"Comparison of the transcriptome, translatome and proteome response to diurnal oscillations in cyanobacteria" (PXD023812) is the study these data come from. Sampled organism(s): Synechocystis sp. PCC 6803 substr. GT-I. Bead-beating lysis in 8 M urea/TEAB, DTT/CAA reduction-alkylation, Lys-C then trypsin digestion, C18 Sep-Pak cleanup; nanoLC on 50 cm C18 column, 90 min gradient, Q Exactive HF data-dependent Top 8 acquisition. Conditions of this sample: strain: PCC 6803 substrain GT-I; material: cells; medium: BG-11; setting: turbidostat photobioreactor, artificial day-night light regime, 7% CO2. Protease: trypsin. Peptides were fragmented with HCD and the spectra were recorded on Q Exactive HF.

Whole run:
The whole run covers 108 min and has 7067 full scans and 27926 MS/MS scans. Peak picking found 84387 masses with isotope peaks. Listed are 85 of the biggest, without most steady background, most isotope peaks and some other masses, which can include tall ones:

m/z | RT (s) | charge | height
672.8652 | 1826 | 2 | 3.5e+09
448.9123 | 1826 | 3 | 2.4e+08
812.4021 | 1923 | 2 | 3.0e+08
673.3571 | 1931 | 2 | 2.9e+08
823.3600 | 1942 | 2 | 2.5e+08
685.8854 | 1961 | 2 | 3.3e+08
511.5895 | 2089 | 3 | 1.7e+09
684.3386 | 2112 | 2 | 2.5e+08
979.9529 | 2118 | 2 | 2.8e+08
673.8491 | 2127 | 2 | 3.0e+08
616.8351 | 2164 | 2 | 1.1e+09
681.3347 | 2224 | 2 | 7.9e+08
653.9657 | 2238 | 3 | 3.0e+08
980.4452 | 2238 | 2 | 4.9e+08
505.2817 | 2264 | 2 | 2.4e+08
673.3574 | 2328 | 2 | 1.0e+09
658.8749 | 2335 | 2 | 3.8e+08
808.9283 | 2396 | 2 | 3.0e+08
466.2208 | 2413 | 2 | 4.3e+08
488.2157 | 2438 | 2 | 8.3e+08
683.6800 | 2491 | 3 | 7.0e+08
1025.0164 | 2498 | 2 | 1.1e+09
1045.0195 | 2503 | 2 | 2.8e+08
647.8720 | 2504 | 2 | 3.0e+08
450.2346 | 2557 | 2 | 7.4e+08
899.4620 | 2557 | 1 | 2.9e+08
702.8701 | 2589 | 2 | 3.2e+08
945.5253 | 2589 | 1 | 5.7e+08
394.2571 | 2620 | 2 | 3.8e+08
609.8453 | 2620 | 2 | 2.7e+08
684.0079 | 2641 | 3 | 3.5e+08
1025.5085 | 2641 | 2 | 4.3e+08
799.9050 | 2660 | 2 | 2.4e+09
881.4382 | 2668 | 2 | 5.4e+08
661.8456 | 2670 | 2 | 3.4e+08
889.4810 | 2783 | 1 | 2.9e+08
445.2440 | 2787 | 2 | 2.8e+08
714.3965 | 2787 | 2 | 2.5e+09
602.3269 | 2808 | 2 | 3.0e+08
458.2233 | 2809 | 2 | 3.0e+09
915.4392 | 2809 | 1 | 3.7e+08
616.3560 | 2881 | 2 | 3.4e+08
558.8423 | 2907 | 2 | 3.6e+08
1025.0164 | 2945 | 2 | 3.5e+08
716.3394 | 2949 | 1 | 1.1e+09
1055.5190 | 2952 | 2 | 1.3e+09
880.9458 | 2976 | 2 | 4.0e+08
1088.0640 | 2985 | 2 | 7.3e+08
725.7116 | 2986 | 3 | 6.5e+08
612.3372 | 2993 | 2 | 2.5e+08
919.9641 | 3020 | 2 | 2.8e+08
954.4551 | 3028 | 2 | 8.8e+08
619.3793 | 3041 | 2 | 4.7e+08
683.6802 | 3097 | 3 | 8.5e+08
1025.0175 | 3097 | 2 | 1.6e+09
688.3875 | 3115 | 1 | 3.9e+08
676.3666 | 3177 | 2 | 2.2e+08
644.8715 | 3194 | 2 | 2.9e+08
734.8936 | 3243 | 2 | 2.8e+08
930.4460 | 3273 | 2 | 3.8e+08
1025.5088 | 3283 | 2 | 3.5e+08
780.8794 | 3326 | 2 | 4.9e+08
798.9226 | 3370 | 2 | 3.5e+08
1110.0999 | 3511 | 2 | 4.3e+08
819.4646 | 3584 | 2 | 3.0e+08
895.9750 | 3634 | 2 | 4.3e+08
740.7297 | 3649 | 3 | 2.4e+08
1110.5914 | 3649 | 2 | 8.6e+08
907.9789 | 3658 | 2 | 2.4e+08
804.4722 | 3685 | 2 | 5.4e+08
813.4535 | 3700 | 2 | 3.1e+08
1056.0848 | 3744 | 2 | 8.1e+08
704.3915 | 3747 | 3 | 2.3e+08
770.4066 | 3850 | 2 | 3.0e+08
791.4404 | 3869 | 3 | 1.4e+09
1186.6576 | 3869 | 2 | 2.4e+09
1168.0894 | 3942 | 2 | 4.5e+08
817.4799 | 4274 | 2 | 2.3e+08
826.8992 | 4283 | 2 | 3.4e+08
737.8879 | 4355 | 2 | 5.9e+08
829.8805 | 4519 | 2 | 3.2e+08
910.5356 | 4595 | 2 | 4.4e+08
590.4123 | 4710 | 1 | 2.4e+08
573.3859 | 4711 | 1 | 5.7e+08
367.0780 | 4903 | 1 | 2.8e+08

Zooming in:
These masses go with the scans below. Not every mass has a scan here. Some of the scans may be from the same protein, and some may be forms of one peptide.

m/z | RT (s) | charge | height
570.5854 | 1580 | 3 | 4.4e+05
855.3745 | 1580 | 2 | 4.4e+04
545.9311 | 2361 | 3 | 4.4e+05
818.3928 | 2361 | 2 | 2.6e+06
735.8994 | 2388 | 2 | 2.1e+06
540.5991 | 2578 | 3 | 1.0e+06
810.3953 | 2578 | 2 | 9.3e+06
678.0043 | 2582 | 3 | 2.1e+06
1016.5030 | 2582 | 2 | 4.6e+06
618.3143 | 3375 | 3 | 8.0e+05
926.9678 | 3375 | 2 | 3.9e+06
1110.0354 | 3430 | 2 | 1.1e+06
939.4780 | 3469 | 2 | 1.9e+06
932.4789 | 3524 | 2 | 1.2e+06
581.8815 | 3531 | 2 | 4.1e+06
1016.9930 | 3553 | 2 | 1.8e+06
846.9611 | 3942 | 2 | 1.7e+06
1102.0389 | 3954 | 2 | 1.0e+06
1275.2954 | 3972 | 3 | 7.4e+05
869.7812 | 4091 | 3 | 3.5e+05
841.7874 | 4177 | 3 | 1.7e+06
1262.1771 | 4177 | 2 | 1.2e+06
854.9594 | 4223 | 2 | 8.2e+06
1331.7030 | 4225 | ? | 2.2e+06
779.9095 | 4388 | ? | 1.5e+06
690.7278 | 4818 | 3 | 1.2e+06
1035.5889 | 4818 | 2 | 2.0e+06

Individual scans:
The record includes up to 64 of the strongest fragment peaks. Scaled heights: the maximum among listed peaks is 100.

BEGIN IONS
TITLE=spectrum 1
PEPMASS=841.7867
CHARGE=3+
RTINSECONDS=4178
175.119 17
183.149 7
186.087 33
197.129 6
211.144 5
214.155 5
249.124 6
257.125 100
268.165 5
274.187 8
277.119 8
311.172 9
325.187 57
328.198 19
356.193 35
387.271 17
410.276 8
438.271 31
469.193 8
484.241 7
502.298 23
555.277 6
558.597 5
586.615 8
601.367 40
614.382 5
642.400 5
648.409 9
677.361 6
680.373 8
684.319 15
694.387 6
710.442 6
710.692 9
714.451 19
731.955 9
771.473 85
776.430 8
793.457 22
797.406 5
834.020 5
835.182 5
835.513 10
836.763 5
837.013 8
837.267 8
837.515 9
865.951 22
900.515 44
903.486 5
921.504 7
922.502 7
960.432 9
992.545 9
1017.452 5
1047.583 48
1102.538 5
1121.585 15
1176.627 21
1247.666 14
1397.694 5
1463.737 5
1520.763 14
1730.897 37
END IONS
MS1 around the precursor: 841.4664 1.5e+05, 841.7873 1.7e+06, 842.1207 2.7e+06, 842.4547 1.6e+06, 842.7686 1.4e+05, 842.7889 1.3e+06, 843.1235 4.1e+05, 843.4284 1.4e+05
Interpretation: ANAVPVQIPIGSEAEFEGIVDLVR (near certain)
Peaks accounted for: b3 = 257.125, y7 = 771.473, internal PVQ = 325.187, y9 = 1047.583, y8 = 900.515, y5 = 601.367, y16 = 1730.897, b4 = 356.193, b2 = 186.087, internal PVQI = 438.271, y4 = 502.298, y16++ = 865.951, b8 = 793.457, y10 = 1176.627, y6 = 714.451, a4 = 328.198, y1 = 175.119, y3 = 387.271, y11 = 1247.666, y14 = 1520.763, internal PVQIPI = 648.409, b8-NH3 = 776.430, b7 = 680.373, internal EF = 277.119, y2 = 274.187, y17++ = 922.502, internal IP-CO = 183.149, internal PIGSE = 484.241, internal EF-CO = 249.124, internal PIGSEA = 555.277, internal VP = 197.129, internal AVP = 268.165, internal IP = 211.144, y13 = 1463.737

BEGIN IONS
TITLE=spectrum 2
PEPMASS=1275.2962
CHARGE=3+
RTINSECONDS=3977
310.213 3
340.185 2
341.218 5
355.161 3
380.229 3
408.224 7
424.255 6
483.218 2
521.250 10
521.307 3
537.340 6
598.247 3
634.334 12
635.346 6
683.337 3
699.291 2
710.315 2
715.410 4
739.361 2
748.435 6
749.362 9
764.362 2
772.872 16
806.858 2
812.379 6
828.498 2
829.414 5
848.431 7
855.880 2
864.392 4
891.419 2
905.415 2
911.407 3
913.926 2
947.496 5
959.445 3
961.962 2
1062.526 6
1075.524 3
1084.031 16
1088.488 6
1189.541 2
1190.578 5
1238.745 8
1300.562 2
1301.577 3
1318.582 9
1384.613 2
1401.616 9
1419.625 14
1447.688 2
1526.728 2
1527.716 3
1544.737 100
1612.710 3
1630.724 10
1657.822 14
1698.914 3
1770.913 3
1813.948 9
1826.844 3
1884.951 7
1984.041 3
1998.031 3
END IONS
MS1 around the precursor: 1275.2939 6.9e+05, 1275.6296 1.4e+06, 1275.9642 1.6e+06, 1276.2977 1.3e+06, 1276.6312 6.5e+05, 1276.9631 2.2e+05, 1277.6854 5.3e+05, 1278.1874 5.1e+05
Interpretation: LPEANSAEFETETPNPVINLLPEQQDVVDLGGTMR (near certain)
Peaks accounted for: y14 = 1544.737, y14++ = 772.872, y15 = 1657.822, b13 = 1419.625, y6 = 634.334, b15 = 1630.724, y5 = 521.250, b13-H2O = 1401.616, y7 = 749.362, b12 = 1318.582, y17 = 1884.951, y8 = 848.431, internal PNPV = 408.224, b10 = 1088.488, internal NPVI = 424.255, b8 = 812.379, y10 = 1062.526, internal PVINL = 537.340, y11 = 1190.578, y9 = 947.496, internal INL = 341.218, y15++ = 829.414, y14-NH3 = 1527.716, b9 = 959.445, internal PNPVI = 521.307, internal PVI = 310.213, b15-H2O = 1612.710, internal PEQ = 355.161, internal PEQQD = 598.247, y18 = 1998.031, y16 = 1770.913, b7 = 683.337, b17 = 1826.844, y13 = 1447.688, b12-H2O = 1300.562, y14-H2O = 1526.728, b11 = 1189.541, b3 = 340.185, internal PEQQ = 483.218, y14-NH3++ = 764.362

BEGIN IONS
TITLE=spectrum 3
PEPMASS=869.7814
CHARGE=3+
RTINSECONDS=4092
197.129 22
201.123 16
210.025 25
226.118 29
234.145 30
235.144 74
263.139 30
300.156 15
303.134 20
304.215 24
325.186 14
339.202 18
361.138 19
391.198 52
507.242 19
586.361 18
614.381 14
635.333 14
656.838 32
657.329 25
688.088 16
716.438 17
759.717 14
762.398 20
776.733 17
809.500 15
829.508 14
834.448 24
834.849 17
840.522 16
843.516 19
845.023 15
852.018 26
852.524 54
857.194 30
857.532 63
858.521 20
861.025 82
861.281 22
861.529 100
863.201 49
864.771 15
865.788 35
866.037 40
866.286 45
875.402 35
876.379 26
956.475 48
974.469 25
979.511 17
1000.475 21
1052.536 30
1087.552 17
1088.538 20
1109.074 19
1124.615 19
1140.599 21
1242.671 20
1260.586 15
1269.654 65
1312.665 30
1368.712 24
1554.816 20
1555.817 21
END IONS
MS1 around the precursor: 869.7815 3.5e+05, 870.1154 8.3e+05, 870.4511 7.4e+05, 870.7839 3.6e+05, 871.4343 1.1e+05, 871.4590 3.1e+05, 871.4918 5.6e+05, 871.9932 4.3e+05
Interpretation: YVQLSDAYLSVVEALGHAAIASDSK (near certain)
Peaks accounted for: a2 = 235.144, y13 = 1269.654, b3 = 391.198, y10 = 956.475, y21++ = 1052.536, y2 = 234.145, b2 = 263.139, y17++ = 834.448, y14 = 1368.712, y16 isotope = 1555.817, y12 = 1140.599, y8 = 762.398, y16 = 1554.816, y5 = 507.242, internal ASDS = 361.138, y22++ = 1109.074, internal VEA = 300.156, y13++ = 635.333

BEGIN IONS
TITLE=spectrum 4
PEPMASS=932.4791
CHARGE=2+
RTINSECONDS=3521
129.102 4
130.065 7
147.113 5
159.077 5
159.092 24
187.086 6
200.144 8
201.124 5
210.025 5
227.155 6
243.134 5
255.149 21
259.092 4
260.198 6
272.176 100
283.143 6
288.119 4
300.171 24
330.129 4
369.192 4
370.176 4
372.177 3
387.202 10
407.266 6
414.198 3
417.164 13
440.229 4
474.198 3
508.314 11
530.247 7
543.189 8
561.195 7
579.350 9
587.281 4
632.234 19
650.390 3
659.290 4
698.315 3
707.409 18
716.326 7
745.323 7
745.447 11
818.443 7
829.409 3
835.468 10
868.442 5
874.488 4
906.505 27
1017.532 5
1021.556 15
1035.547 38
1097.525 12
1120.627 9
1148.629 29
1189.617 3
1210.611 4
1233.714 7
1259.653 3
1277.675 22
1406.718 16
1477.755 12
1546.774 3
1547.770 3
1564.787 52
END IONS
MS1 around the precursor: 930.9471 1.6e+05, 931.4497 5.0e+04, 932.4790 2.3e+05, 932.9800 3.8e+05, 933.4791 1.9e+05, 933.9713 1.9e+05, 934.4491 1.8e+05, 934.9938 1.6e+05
Interpretation: WISAEEIEAQGAATFLK (near certain)
Peaks accounted for: a2 = 272.176, y15 = 1564.787, y10 = 1035.547, y11 = 1148.629, y9 = 906.505, imm W = 159.092, b2 = 300.171, y12 = 1277.675, y7 = 707.409, y13 = 1406.718, internal SAEE = 417.164, y14 = 1477.755, y4 = 508.314, y8 = 835.468, b3 = 387.202, y5 = 579.350, b6 = 716.326, y8-NH3 = 818.443, y3 = 407.266, y2 = 260.198, internal IS = 201.124, internal SA = 159.077, internal EI = 243.134, y10-H2O = 1017.532, y1 = 147.113, b4-H2O = 440.229, internal EE = 259.092, b5 = 587.281, b3-H2O = 369.192, internal SAE = 288.119, internal AEE = 330.129, y1-H2O = 129.102, b7 = 829.409, y15-NH3 = 1547.770, y15-H2O = 1546.774, y12-H2O = 1259.653, b6-H2O = 698.315, internal EEI = 372.177, y6 = 650.390

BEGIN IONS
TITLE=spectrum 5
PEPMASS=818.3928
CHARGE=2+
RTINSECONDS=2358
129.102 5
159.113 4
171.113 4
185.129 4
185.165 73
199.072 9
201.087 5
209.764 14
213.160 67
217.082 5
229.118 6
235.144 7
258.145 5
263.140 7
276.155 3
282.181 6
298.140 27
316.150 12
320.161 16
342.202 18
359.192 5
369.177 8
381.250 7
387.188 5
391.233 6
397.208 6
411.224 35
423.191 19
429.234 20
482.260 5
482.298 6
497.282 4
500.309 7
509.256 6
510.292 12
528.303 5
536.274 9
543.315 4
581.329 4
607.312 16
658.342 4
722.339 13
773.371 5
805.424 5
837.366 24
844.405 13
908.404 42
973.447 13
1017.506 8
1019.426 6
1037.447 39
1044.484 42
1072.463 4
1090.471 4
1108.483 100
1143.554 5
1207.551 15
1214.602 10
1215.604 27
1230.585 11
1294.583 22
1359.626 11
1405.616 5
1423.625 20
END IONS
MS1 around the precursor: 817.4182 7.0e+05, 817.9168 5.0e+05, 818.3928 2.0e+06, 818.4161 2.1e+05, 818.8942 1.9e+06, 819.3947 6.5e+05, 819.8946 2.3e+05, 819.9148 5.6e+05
Interpretation: LVESVAEADDALM(ox)EK (near certain)
Peaks accounted for: y10 = 1108.483, a2 = 185.165, b2 = 213.160, y8 = 908.404, y10-CH4SO = 1044.484, y9 = 1037.447, b4-H2O = 411.224, internal VES-H2O = 298.140, y7 = 837.366, y12 = 1294.583, y13 = 1423.625, b4 = 429.234, y3 = 423.191, b3 = 342.202, y5 = 607.312, y11 = 1207.551, y9-CH4SO = 973.447, y8-CH4SO = 844.405, y6 = 722.339, b5-H2O = 510.292, internal VES = 316.150, y13-CH4SO = 1359.626, y12-CH4SO = 1230.585, internal ES-H2O = 199.072, y4 = 536.274, a5 = 500.309, internal VE = 229.118, y9-H2O = 1019.426, y7-CH4SO = 773.371, y13-H2O = 1405.616, internal ES = 217.082, internal AE = 201.087, y11-CH4SO = 1143.554, internal ESVA = 387.188, y2-H2O = 258.145, b5 = 528.303, y1-H2O = 129.102, y3-CH4SO = 359.192, internal VA = 171.113, y6-CH4SO = 658.342, b6-H2O = 581.329, internal AL = 185.129, y10-H2O = 1090.471, y5-CH4SO = 543.315, y2 = 276.155

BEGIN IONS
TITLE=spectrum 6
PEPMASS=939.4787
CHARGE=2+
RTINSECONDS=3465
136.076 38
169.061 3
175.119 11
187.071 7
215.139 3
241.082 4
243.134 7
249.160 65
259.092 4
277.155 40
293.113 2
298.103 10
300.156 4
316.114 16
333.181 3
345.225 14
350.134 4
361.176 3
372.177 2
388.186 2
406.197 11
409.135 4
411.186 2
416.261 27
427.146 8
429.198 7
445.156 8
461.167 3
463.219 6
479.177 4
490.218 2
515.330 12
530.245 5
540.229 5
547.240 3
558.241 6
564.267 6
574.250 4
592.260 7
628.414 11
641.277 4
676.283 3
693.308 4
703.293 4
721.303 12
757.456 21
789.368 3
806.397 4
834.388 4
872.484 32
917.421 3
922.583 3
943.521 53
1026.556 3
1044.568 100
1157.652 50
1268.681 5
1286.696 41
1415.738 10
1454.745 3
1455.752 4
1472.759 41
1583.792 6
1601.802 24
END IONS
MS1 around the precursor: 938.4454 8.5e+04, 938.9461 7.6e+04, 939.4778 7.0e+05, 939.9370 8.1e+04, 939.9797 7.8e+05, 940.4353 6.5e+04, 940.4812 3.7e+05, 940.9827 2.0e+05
Interpretation: YLEGEELTADELVAGLR (near certain)
Peaks accounted for: y10 = 1044.568, a2 = 249.160, y9 = 943.521, y11 = 1157.652, y12 = 1286.696, y14 = 1472.759, b2 = 277.155, imm Y = 136.076, y8 = 872.484, y4 = 416.261, y15 = 1601.802, y7 = 757.456, internal EGE = 316.114, y3 = 345.225, y5 = 515.330, b6 = 721.303, b3 = 406.197, y1 = 175.119, y6 = 628.414, y13 = 1415.738, internal EGE-H2O = 298.103, internal EGEE = 445.156, internal LE = 243.134, b5 = 592.260, internal LEGE = 429.198, internal EG = 187.071, b4 = 463.219, y15-H2O = 1583.792, a5 = 564.267, y12-H2O = 1268.681, internal EE-H2O = 241.082, b5-H2O = 574.250, a6 = 693.308, internal LEG = 300.156, b7 = 834.388, internal EE = 259.092, y14-H2O isotope = 1455.752, a7 = 806.397, b6-H2O = 703.293, y10-H2O = 1026.556, internal EG-H2O = 169.061, y14-H2O = 1454.745, b8-H2O = 917.421, internal LT = 215.139, b3-H2O = 388.186, internal EEL = 372.177

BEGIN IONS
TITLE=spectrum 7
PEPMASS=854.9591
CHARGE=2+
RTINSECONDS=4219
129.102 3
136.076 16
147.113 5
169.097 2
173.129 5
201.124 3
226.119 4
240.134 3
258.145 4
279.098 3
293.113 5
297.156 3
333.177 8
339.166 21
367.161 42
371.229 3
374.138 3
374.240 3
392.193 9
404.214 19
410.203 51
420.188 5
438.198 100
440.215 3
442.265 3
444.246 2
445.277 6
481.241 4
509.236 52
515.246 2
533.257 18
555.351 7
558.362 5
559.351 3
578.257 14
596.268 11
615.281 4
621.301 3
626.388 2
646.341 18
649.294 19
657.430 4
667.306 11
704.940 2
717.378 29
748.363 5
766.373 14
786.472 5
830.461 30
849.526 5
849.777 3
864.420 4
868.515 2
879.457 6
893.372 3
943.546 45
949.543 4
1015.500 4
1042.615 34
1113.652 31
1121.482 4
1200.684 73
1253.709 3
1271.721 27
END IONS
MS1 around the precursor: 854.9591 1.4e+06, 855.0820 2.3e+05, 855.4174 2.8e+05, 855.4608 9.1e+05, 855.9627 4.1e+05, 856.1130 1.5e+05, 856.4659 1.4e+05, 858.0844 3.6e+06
Interpretation: (pyro)-QTGPAASAVILALEAGEK (near certain)
Peaks accounted for: b5 = 438.198, y12 = 1200.684, b6 = 509.236, a5 = 410.203, y9 = 943.546, b4 = 367.161, y10 = 1042.615, y11 = 1113.652, y8 = 830.461, y7 = 717.378, y13 = 1271.721, a4 = 339.166, b8-H2O = 649.294, y4 = 404.214, y6 = 646.341, y5 = 533.257, b7-H2O = 578.257, b9 = 766.373, b7 = 596.268, b8 = 667.306, y3 = 333.177, b10 = 879.457, y1 = 147.113, b5-H2O = 420.188, b9-H2O = 748.363, y2-H2O = 258.145, internal GPA = 226.119, a6 = 481.241, y13-H2O = 1253.709, internal SAVI = 371.229, y1-H2O = 129.102, internal PAA = 240.134, internal GPAA = 297.156, y5-H2O = 515.246, internal PA = 169.097

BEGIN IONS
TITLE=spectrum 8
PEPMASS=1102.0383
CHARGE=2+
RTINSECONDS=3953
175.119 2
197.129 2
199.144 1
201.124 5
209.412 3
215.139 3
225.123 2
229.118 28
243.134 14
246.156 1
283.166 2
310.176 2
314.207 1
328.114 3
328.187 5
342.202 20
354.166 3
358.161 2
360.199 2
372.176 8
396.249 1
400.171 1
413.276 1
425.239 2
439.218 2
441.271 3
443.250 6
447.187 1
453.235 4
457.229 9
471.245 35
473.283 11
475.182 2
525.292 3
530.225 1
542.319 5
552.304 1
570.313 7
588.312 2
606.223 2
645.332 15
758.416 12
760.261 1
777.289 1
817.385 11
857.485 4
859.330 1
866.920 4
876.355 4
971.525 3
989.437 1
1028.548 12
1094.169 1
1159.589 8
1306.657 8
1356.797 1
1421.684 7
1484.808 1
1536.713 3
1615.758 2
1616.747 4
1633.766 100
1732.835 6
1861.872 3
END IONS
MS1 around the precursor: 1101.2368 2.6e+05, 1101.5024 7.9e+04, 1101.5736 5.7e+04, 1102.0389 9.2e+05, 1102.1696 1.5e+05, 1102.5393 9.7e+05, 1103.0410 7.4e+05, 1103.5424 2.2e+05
Interpretation: VEIEVPDDFMGNVIGDLNAR (near certain)
Peaks accounted for: y15 = 1633.766, b4 = 471.245, b2 = 229.118, b3 = 342.202, y6 = 645.332, internal EI = 243.134, y10 = 1028.548, y7 = 758.416, y4 = 473.283, y15++ = 817.385, internal EIE = 372.176, y12 = 1306.657, y11 = 1159.589, y13 = 1421.684, b5 = 570.313, y16 = 1732.835, a4 = 443.250, a5 = 542.319, a2 = 201.124, b4-H2O = 453.235, y15-NH3 = 1616.747, y16++ = 866.920, y8 = 857.485, internal PDD = 328.114, y14 = 1536.713, internal EIE-H2O = 354.166, y9 = 971.525, y17 = 1861.872, internal EI-CO = 215.139, b15 = 1615.758, y3 = 360.199, internal PDDF = 475.182, internal PDDFM = 606.223, y1 = 175.119, y5 = 588.312, internal EI-H2O = 225.123, internal VP = 197.129, b5-H2O = 552.304, a3 = 314.207, y2 = 246.156

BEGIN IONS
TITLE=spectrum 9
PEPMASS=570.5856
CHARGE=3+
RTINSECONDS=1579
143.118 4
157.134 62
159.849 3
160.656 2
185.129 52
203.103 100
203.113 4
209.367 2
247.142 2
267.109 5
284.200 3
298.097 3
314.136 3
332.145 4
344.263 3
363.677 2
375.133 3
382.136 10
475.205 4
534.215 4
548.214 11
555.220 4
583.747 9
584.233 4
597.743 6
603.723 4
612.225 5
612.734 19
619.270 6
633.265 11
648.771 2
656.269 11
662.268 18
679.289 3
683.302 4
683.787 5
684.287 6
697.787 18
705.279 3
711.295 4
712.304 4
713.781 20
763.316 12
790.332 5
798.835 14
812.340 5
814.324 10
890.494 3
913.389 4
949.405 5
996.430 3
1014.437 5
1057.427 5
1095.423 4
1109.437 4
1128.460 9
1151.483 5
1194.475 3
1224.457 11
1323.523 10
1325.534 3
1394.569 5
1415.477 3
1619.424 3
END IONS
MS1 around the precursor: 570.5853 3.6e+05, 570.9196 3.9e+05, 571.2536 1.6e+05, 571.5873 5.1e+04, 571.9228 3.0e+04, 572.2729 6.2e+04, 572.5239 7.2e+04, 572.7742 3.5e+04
Interpretation: IAVN(deam)C(cam)HTVTEDHEPS (near certain)
Peaks accounted for: y2 = 203.103, a2 = 157.134, b2 = 185.129, y12++ = 713.781, y14++ = 798.835, y13++ = 763.316, y11++ = 656.269, internal EDH = 382.136, y7 = 814.324, internal HE = 267.109, y9 = 1014.437, y8 = 913.389, y5 = 584.233, y3 = 332.145, internal C(cam)H = 298.097, b6-NH3 = 679.289, y3-H2O = 314.136, y9-H2O = 996.430, internal VN(deam)C(cam) = 375.133, b3 = 284.200

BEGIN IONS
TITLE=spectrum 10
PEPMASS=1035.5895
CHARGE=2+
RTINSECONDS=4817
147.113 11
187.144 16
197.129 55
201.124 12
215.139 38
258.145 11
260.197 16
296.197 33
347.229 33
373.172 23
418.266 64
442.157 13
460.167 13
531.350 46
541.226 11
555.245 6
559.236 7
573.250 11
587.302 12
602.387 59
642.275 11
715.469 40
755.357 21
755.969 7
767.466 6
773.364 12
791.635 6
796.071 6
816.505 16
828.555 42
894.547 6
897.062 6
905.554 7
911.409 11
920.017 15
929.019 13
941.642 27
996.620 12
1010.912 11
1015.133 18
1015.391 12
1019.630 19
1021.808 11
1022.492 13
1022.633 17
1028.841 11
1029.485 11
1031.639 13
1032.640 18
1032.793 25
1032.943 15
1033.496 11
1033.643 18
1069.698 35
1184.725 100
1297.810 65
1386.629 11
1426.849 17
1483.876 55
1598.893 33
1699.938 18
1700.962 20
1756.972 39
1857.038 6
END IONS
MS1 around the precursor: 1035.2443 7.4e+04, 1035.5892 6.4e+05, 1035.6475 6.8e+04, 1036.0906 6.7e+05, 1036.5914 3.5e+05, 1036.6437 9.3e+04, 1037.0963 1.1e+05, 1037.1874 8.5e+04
Interpretation: ITVGTDGEIDQLLLAIASLK (near certain)
Peaks accounted for: y11 = 1184.725, y12 = 1297.810, y4 = 418.266, y6 = 602.387, b2-H2O = 197.129, y14 = 1483.876, y5 = 531.350, y8 = 828.555, y7 = 715.469, y17 = 1756.972, b2 = 215.139, y10 = 1069.698, y3 = 347.229, b3-H2O = 296.197, y15 = 1598.893, y9 = 941.642, internal VGTD = 373.172, b8-H2O = 755.357, y16 = 1699.938, y13 = 1426.849, y2 = 260.197, a2 = 187.144, y18-NH3++ = 920.017, internal TV = 201.124, b8 = 773.364, b6 = 587.302, y1 = 147.113, internal TVG = 258.145

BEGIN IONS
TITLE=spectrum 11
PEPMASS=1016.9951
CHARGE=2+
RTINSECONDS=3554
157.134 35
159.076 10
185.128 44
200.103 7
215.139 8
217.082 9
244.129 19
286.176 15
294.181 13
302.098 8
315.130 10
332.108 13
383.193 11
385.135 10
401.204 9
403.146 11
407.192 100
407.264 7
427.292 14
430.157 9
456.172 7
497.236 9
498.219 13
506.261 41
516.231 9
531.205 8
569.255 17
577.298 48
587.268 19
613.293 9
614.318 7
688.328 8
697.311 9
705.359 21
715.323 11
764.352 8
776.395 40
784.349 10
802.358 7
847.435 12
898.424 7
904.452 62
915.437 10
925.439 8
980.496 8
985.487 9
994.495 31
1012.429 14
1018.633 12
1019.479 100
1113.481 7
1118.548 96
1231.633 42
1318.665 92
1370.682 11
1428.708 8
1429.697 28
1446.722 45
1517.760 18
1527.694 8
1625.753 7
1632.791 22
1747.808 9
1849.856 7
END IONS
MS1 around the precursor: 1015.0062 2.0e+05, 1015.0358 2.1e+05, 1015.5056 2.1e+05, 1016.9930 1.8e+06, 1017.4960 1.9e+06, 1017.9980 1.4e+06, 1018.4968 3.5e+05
Interpretation: IATDAN(deam)FDLTGPVIC(cam)PEAK (long shot); else IATDN(deam)AFDLTGPVIC(cam)PEAK (long shot)
The peaks leave doubt about the order of one residue pair.
Fragments explained for the first candidate: y13 = 1446.722, b2 = 185.128, a2 = 157.134, b14 = 1429.697, y15 = 1632.791, b6 = 587.268, b6-H2O = 569.255, b3 = 286.176, b4-H2O = 383.193, b4 = 401.204, y16 = 1747.808, y13-H2O = 1428.708

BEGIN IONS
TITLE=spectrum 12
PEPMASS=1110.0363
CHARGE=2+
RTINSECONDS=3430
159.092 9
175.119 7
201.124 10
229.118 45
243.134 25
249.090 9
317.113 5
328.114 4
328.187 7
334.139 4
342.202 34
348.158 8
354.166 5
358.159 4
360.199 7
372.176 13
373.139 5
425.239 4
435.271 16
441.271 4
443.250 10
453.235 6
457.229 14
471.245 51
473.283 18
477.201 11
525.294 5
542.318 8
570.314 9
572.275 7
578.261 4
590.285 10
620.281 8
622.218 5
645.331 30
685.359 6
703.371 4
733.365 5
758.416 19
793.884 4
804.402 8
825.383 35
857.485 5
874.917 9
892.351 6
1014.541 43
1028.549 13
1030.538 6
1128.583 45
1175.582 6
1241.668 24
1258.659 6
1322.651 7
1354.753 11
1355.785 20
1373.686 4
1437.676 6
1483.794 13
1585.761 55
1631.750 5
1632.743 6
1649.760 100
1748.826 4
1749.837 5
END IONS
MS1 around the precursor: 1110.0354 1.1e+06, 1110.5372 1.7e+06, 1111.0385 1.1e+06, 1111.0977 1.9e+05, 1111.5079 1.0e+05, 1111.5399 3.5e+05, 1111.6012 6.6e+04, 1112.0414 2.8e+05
Against scan 8, the neutral mass is about 16.00 Da heavier. Shared peaks include scan 8's b5, y1, y3, y4, y6, y7, y8 and y10. Moved by the same mass: scan 8's b15 to 1631.750, y11 to 1175.582, y12 to 1322.651, y13 to 1437.676, y15 to 1649.760.
Interpretation: VEIEVPDDFM(ox)GNVIGDLNAR (near certain)
Peaks accounted for: y15 = 1649.760, y15-CH4SO = 1585.761, b4 = 471.245, b2 = 229.118, y15++ = 825.383, b3 = 342.202, y6 = 645.331, internal EI = 243.134, y7 = 758.416, y4 = 473.283, y10 = 1028.549, internal EIE = 372.176, a4 = 443.250, a2 = 201.124, b5 = 570.314, y16++ = 874.917, a5 = 542.318, y12 = 1322.651, y1 = 175.119, y3 = 360.199, y15-NH3 = 1632.743, y13 = 1437.676, y11 = 1175.582, b4-H2O = 453.235, y12-CH4SO = 1258.659, y8 = 857.485, y16 isotope = 1749.837, b15 = 1631.750, internal EIE-H2O = 354.166, internal PDDFM(ox) = 622.218, internal PDD = 328.114, y13-CH4SO = 1373.686, y16 = 1748.826

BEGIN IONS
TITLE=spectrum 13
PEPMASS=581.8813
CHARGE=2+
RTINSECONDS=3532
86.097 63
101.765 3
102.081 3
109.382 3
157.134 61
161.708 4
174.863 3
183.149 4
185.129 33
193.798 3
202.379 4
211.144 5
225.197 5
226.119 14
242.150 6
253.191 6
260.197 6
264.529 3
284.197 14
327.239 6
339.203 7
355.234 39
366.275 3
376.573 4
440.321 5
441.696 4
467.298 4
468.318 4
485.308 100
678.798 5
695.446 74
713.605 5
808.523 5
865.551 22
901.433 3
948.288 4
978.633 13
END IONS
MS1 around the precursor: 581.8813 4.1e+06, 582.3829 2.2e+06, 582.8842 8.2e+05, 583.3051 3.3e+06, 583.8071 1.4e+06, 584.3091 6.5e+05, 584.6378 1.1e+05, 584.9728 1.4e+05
Interpretation: AILGLPIPQIK (near certain)
Peaks accounted for: y4 = 485.308, y6 = 695.446, imm L/I = 86.097, a2 = 157.134, b4 = 355.234, b2 = 185.129, y8 = 865.551, internal PQ = 226.119, internal ILG = 284.197, y9 = 978.633, internal IPQ = 339.203, internal QI = 242.150, a4 = 327.239, y2 = 260.197, a5 = 440.321, y7 = 808.523, internal LP = 211.144, y4-H2O = 467.298, internal LP-CO = 183.149, b5 = 468.318

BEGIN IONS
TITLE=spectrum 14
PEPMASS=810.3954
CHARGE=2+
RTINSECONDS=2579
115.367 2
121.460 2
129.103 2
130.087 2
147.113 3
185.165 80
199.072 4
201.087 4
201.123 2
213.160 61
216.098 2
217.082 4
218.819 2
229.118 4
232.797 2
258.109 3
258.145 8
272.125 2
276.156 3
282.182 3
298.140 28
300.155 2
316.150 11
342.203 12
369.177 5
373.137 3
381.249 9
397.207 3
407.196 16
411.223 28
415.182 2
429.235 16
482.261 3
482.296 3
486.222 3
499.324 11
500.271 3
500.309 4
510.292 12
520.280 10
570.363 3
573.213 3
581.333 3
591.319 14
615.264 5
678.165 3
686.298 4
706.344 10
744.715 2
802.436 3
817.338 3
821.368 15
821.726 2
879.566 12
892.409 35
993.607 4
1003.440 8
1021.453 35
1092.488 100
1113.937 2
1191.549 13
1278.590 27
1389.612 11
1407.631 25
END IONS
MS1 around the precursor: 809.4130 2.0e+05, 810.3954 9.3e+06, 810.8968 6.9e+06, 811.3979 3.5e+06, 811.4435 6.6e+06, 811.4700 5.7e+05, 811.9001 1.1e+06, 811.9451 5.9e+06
Relative to scan 5, the neutral mass is about 15.99 Da lighter. Shared peaks include scan 5's b2, b3, b4 and y2. Shifted by that mass: that scan's y3 to 407.196, y4 to 520.280, y5 to 591.319, y6 to 706.344, y7 to 821.368.
Interpretation: LVESVAEADDALMEK (near certain)
Peaks accounted for: y10 = 1092.488, a2 = 185.165, b2 = 213.160, y9 = 1021.453, y8 = 892.409, internal VES-H2O = 298.140, b4-H2O = 411.223, y12 = 1278.590, y13 = 1407.631, y3 = 407.196, b4 = 429.235, y7 = 821.368, y5 = 591.319, y11 = 1191.549, b3 = 342.203, b5-H2O = 510.292, internal VES = 316.150, y13-H2O = 1389.612, y4 = 520.280, y6 = 706.344, y2-H2O = 258.145, y9-H2O = 1003.440, internal ES-H2O = 199.072, internal AE = 201.087, internal VE = 229.118, internal ES = 217.082, y2 = 276.156, b6-H2O = 581.333, internal ADDA = 373.137, y1 = 147.113, y1-NH3 = 130.087, y1-H2O = 129.103, internal DDAL = 415.182, internal VE-CO = 201.123, internal VAE = 300.155, internal AEA = 272.125

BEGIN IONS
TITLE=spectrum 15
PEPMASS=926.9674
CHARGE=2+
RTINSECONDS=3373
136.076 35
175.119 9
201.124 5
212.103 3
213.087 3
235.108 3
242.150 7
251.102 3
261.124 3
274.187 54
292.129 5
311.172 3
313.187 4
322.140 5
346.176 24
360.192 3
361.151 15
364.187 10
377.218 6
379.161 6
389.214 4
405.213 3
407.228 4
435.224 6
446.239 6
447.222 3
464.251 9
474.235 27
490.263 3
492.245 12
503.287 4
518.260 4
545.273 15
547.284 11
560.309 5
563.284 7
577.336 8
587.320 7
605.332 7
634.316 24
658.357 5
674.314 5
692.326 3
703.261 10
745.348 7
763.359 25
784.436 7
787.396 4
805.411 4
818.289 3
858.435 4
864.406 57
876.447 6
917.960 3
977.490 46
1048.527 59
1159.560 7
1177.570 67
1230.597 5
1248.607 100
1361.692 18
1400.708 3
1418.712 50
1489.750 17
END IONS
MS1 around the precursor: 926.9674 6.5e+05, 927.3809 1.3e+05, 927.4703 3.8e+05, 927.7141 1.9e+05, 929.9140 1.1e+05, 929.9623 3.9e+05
Interpretation: LSYAGLAEALTESGTDVR (near certain)
Peaks accounted for: y12 = 1248.607, y11 = 1177.570, y10 = 1048.527, y8 = 864.406, y2 = 274.187, y14 = 1418.712, y9 = 977.490, imm Y = 136.076, b5-H2O = 474.235, y7 = 763.359, y6 = 634.316, b3-H2O = 346.176, y13 = 1361.692, y15 = 1489.750, b5 = 492.245, y5 = 547.284, b3 = 364.187, a5 = 464.251, y1 = 175.119, a6 = 577.336, internal AGL = 242.150, b6-H2O = 587.320, y7-H2O = 745.348, y11-H2O = 1159.560, b6 = 605.332, b9 = 876.447, internal SYAG = 379.161, b4 = 435.224, b2 = 201.124, internal YAG = 292.129, internal SYA = 322.140, y12-H2O = 1230.597, b7-H2O = 658.357, b9-H2O = 858.435, a4 = 407.228, y3 = 389.214, b8-H2O = 787.396, internal AGLA = 313.187, b8 = 805.411, internal YA = 235.108, internal YAGL = 405.213, internal SY = 251.102, y14-H2O = 1400.708, p-H2O++ = 917.960, y4 = 490.263

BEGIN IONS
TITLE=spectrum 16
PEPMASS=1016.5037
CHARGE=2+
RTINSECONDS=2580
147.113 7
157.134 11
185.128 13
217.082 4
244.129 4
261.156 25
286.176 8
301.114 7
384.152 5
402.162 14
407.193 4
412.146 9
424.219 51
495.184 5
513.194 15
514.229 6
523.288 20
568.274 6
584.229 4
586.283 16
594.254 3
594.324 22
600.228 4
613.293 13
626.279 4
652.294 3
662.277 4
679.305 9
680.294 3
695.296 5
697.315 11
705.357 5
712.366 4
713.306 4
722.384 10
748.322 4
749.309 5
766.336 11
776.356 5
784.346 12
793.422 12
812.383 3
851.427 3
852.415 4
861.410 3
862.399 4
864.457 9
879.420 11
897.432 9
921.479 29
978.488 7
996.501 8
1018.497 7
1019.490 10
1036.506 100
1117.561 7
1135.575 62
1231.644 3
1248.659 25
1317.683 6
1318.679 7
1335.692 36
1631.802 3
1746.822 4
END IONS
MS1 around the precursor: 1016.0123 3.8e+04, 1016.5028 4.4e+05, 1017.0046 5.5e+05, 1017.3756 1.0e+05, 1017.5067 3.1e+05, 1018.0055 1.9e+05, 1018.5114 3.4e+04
Interpretation: IATDANFDLTGPVIC(cam)PEAK (very likely)
Peaks accounted for: b6 = 586.283, b2 = 185.128, a2 = 157.134, b3 = 286.176, y1 = 147.113, b6-H2O = 568.274, y16 = 1746.822, y15 = 1631.802

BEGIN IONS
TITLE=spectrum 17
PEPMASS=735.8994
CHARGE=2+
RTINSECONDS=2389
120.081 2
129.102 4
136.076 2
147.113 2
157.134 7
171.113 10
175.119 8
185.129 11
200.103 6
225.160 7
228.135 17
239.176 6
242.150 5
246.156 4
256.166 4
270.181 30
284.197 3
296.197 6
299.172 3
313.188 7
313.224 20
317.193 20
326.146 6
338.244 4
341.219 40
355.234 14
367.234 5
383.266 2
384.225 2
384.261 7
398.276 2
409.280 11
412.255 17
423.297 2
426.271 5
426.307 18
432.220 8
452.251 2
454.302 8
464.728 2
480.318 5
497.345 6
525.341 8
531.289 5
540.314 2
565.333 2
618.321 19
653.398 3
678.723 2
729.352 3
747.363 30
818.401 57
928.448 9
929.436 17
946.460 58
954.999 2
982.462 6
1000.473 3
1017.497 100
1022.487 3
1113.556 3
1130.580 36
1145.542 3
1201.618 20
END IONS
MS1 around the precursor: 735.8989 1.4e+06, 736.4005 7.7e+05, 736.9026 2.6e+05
Interpretation: LGVALAQAESVDAAR (near certain)
Peaks accounted for: y10 = 1017.497, y9 = 946.460, y8 = 818.401, b4 = 341.219, y11 = 1130.580, b3 = 270.181, y7 = 747.363, y3 = 317.193, y12 = 1201.618, a4 = 313.224, y6 = 618.321, a5 = 426.307, y9-NH3 = 929.436, internal GVA = 228.135, internal VALA = 355.234, internal AL = 185.129, b2 = 171.113, y9-H2O = 928.448, y1 = 175.119, y4 = 432.220, b6 = 525.341, b5 = 454.302, internal LAQ = 313.188, internal AL-CO = 157.134, a6 = 497.345, internal AQ = 200.103, y5 = 531.289, internal ALA = 256.166, y2 = 246.156, y10-NH3 = 1000.473, y7-H2O = 729.352, b7 = 653.398, internal VAL = 284.197, y11-NH3 = 1113.556, y9-H2O++ = 464.728, internal ALAQ = 384.225

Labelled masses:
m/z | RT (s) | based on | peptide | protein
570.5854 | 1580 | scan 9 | IAVN(deam)C(cam)HTVTEDHEPS | pyrG
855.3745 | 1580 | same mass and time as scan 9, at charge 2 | IAVN(deam)C(cam)HTVTEDHEPS | pyrG
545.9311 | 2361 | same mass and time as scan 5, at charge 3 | LVESVAEADDALM(ox)EK | fusB
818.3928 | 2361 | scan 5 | LVESVAEADDALM(ox)EK | fusB
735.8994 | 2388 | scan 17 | LGVALAQAESVDAAR | purT
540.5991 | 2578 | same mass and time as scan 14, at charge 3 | LVESVAEADDALMEK | fusB
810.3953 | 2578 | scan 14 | LVESVAEADDALMEK | fusB
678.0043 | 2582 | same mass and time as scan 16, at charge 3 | IATDANFDLTGPVIC(cam)PEAK | hisC
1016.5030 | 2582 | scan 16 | IATDANFDLTGPVIC(cam)PEAK | hisC
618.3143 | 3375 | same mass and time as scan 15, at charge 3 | LSYAGLAEALTESGTDVR | purT
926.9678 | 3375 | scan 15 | LSYAGLAEALTESGTDVR | purT
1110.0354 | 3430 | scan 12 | VEIEVPDDFM(ox)GNVIGDLNAR | fusB
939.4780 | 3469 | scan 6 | YLEGEELTADELVAGLR | fusB
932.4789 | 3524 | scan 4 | WISAEEIEAQGAATFLK | pyrG
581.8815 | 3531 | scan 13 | AILGLPIPQIK | purT
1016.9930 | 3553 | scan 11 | IATDAN(deam)FDLTGPVIC(cam)PEAK (only a guess) | hisC, if the peptide is right
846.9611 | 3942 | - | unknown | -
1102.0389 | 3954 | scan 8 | VEIEVPDDFMGNVIGDLNAR | fusB
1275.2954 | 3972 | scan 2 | LPEANSAEFETETPNPVINLLPEQQDVVDLGGTMR | pyrG
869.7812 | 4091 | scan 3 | YVQLSDAYLSVVEALGHAAIASDSK | pyrG
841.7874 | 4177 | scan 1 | ANAVPVQIPIGSEAEFEGIVDLVR | fusB
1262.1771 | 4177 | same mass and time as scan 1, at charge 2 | ANAVPVQIPIGSEAEFEGIVDLVR | fusB
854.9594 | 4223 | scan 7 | (pyro)-QTGPAASAVILALEAGEK | purT
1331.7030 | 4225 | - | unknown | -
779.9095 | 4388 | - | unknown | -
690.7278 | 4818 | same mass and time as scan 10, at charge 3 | ITVGTDGEIDQLLLAIASLK | hisC
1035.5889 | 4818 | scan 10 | ITVGTDGEIDQLLLAIASLK | hisC

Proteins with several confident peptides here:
- Scans 1, 5, 6, 8, 12 and 14: 4 peptides of Elongation factor G 2 (fusB, P74228). These scans cover residues 157-180, 214-245 and 604-623 of its 691 residues.
- Scans 2, 3, 4 and 9: 4 peptides of CTP synthase (pyrG, P74208). These scans cover residues 299-323, 328-344, 398-432 and 538-552 of its 552 residues.
- Scans 7, 13, 15 and 17: 4 peptides of Formate-dependent phosphoribosylglycinamide formyltransferase (purT, Q55336). These scans cover residues 303-349 and 362-376 of its 391 residues.
- Scans 10 and 16: 2 peptides of Histidinol-phosphate aminotransferase (hisC, P73807). These scans cover residues 126-144 and 326-345 of its 349 residues. Scan 11 may belong here too.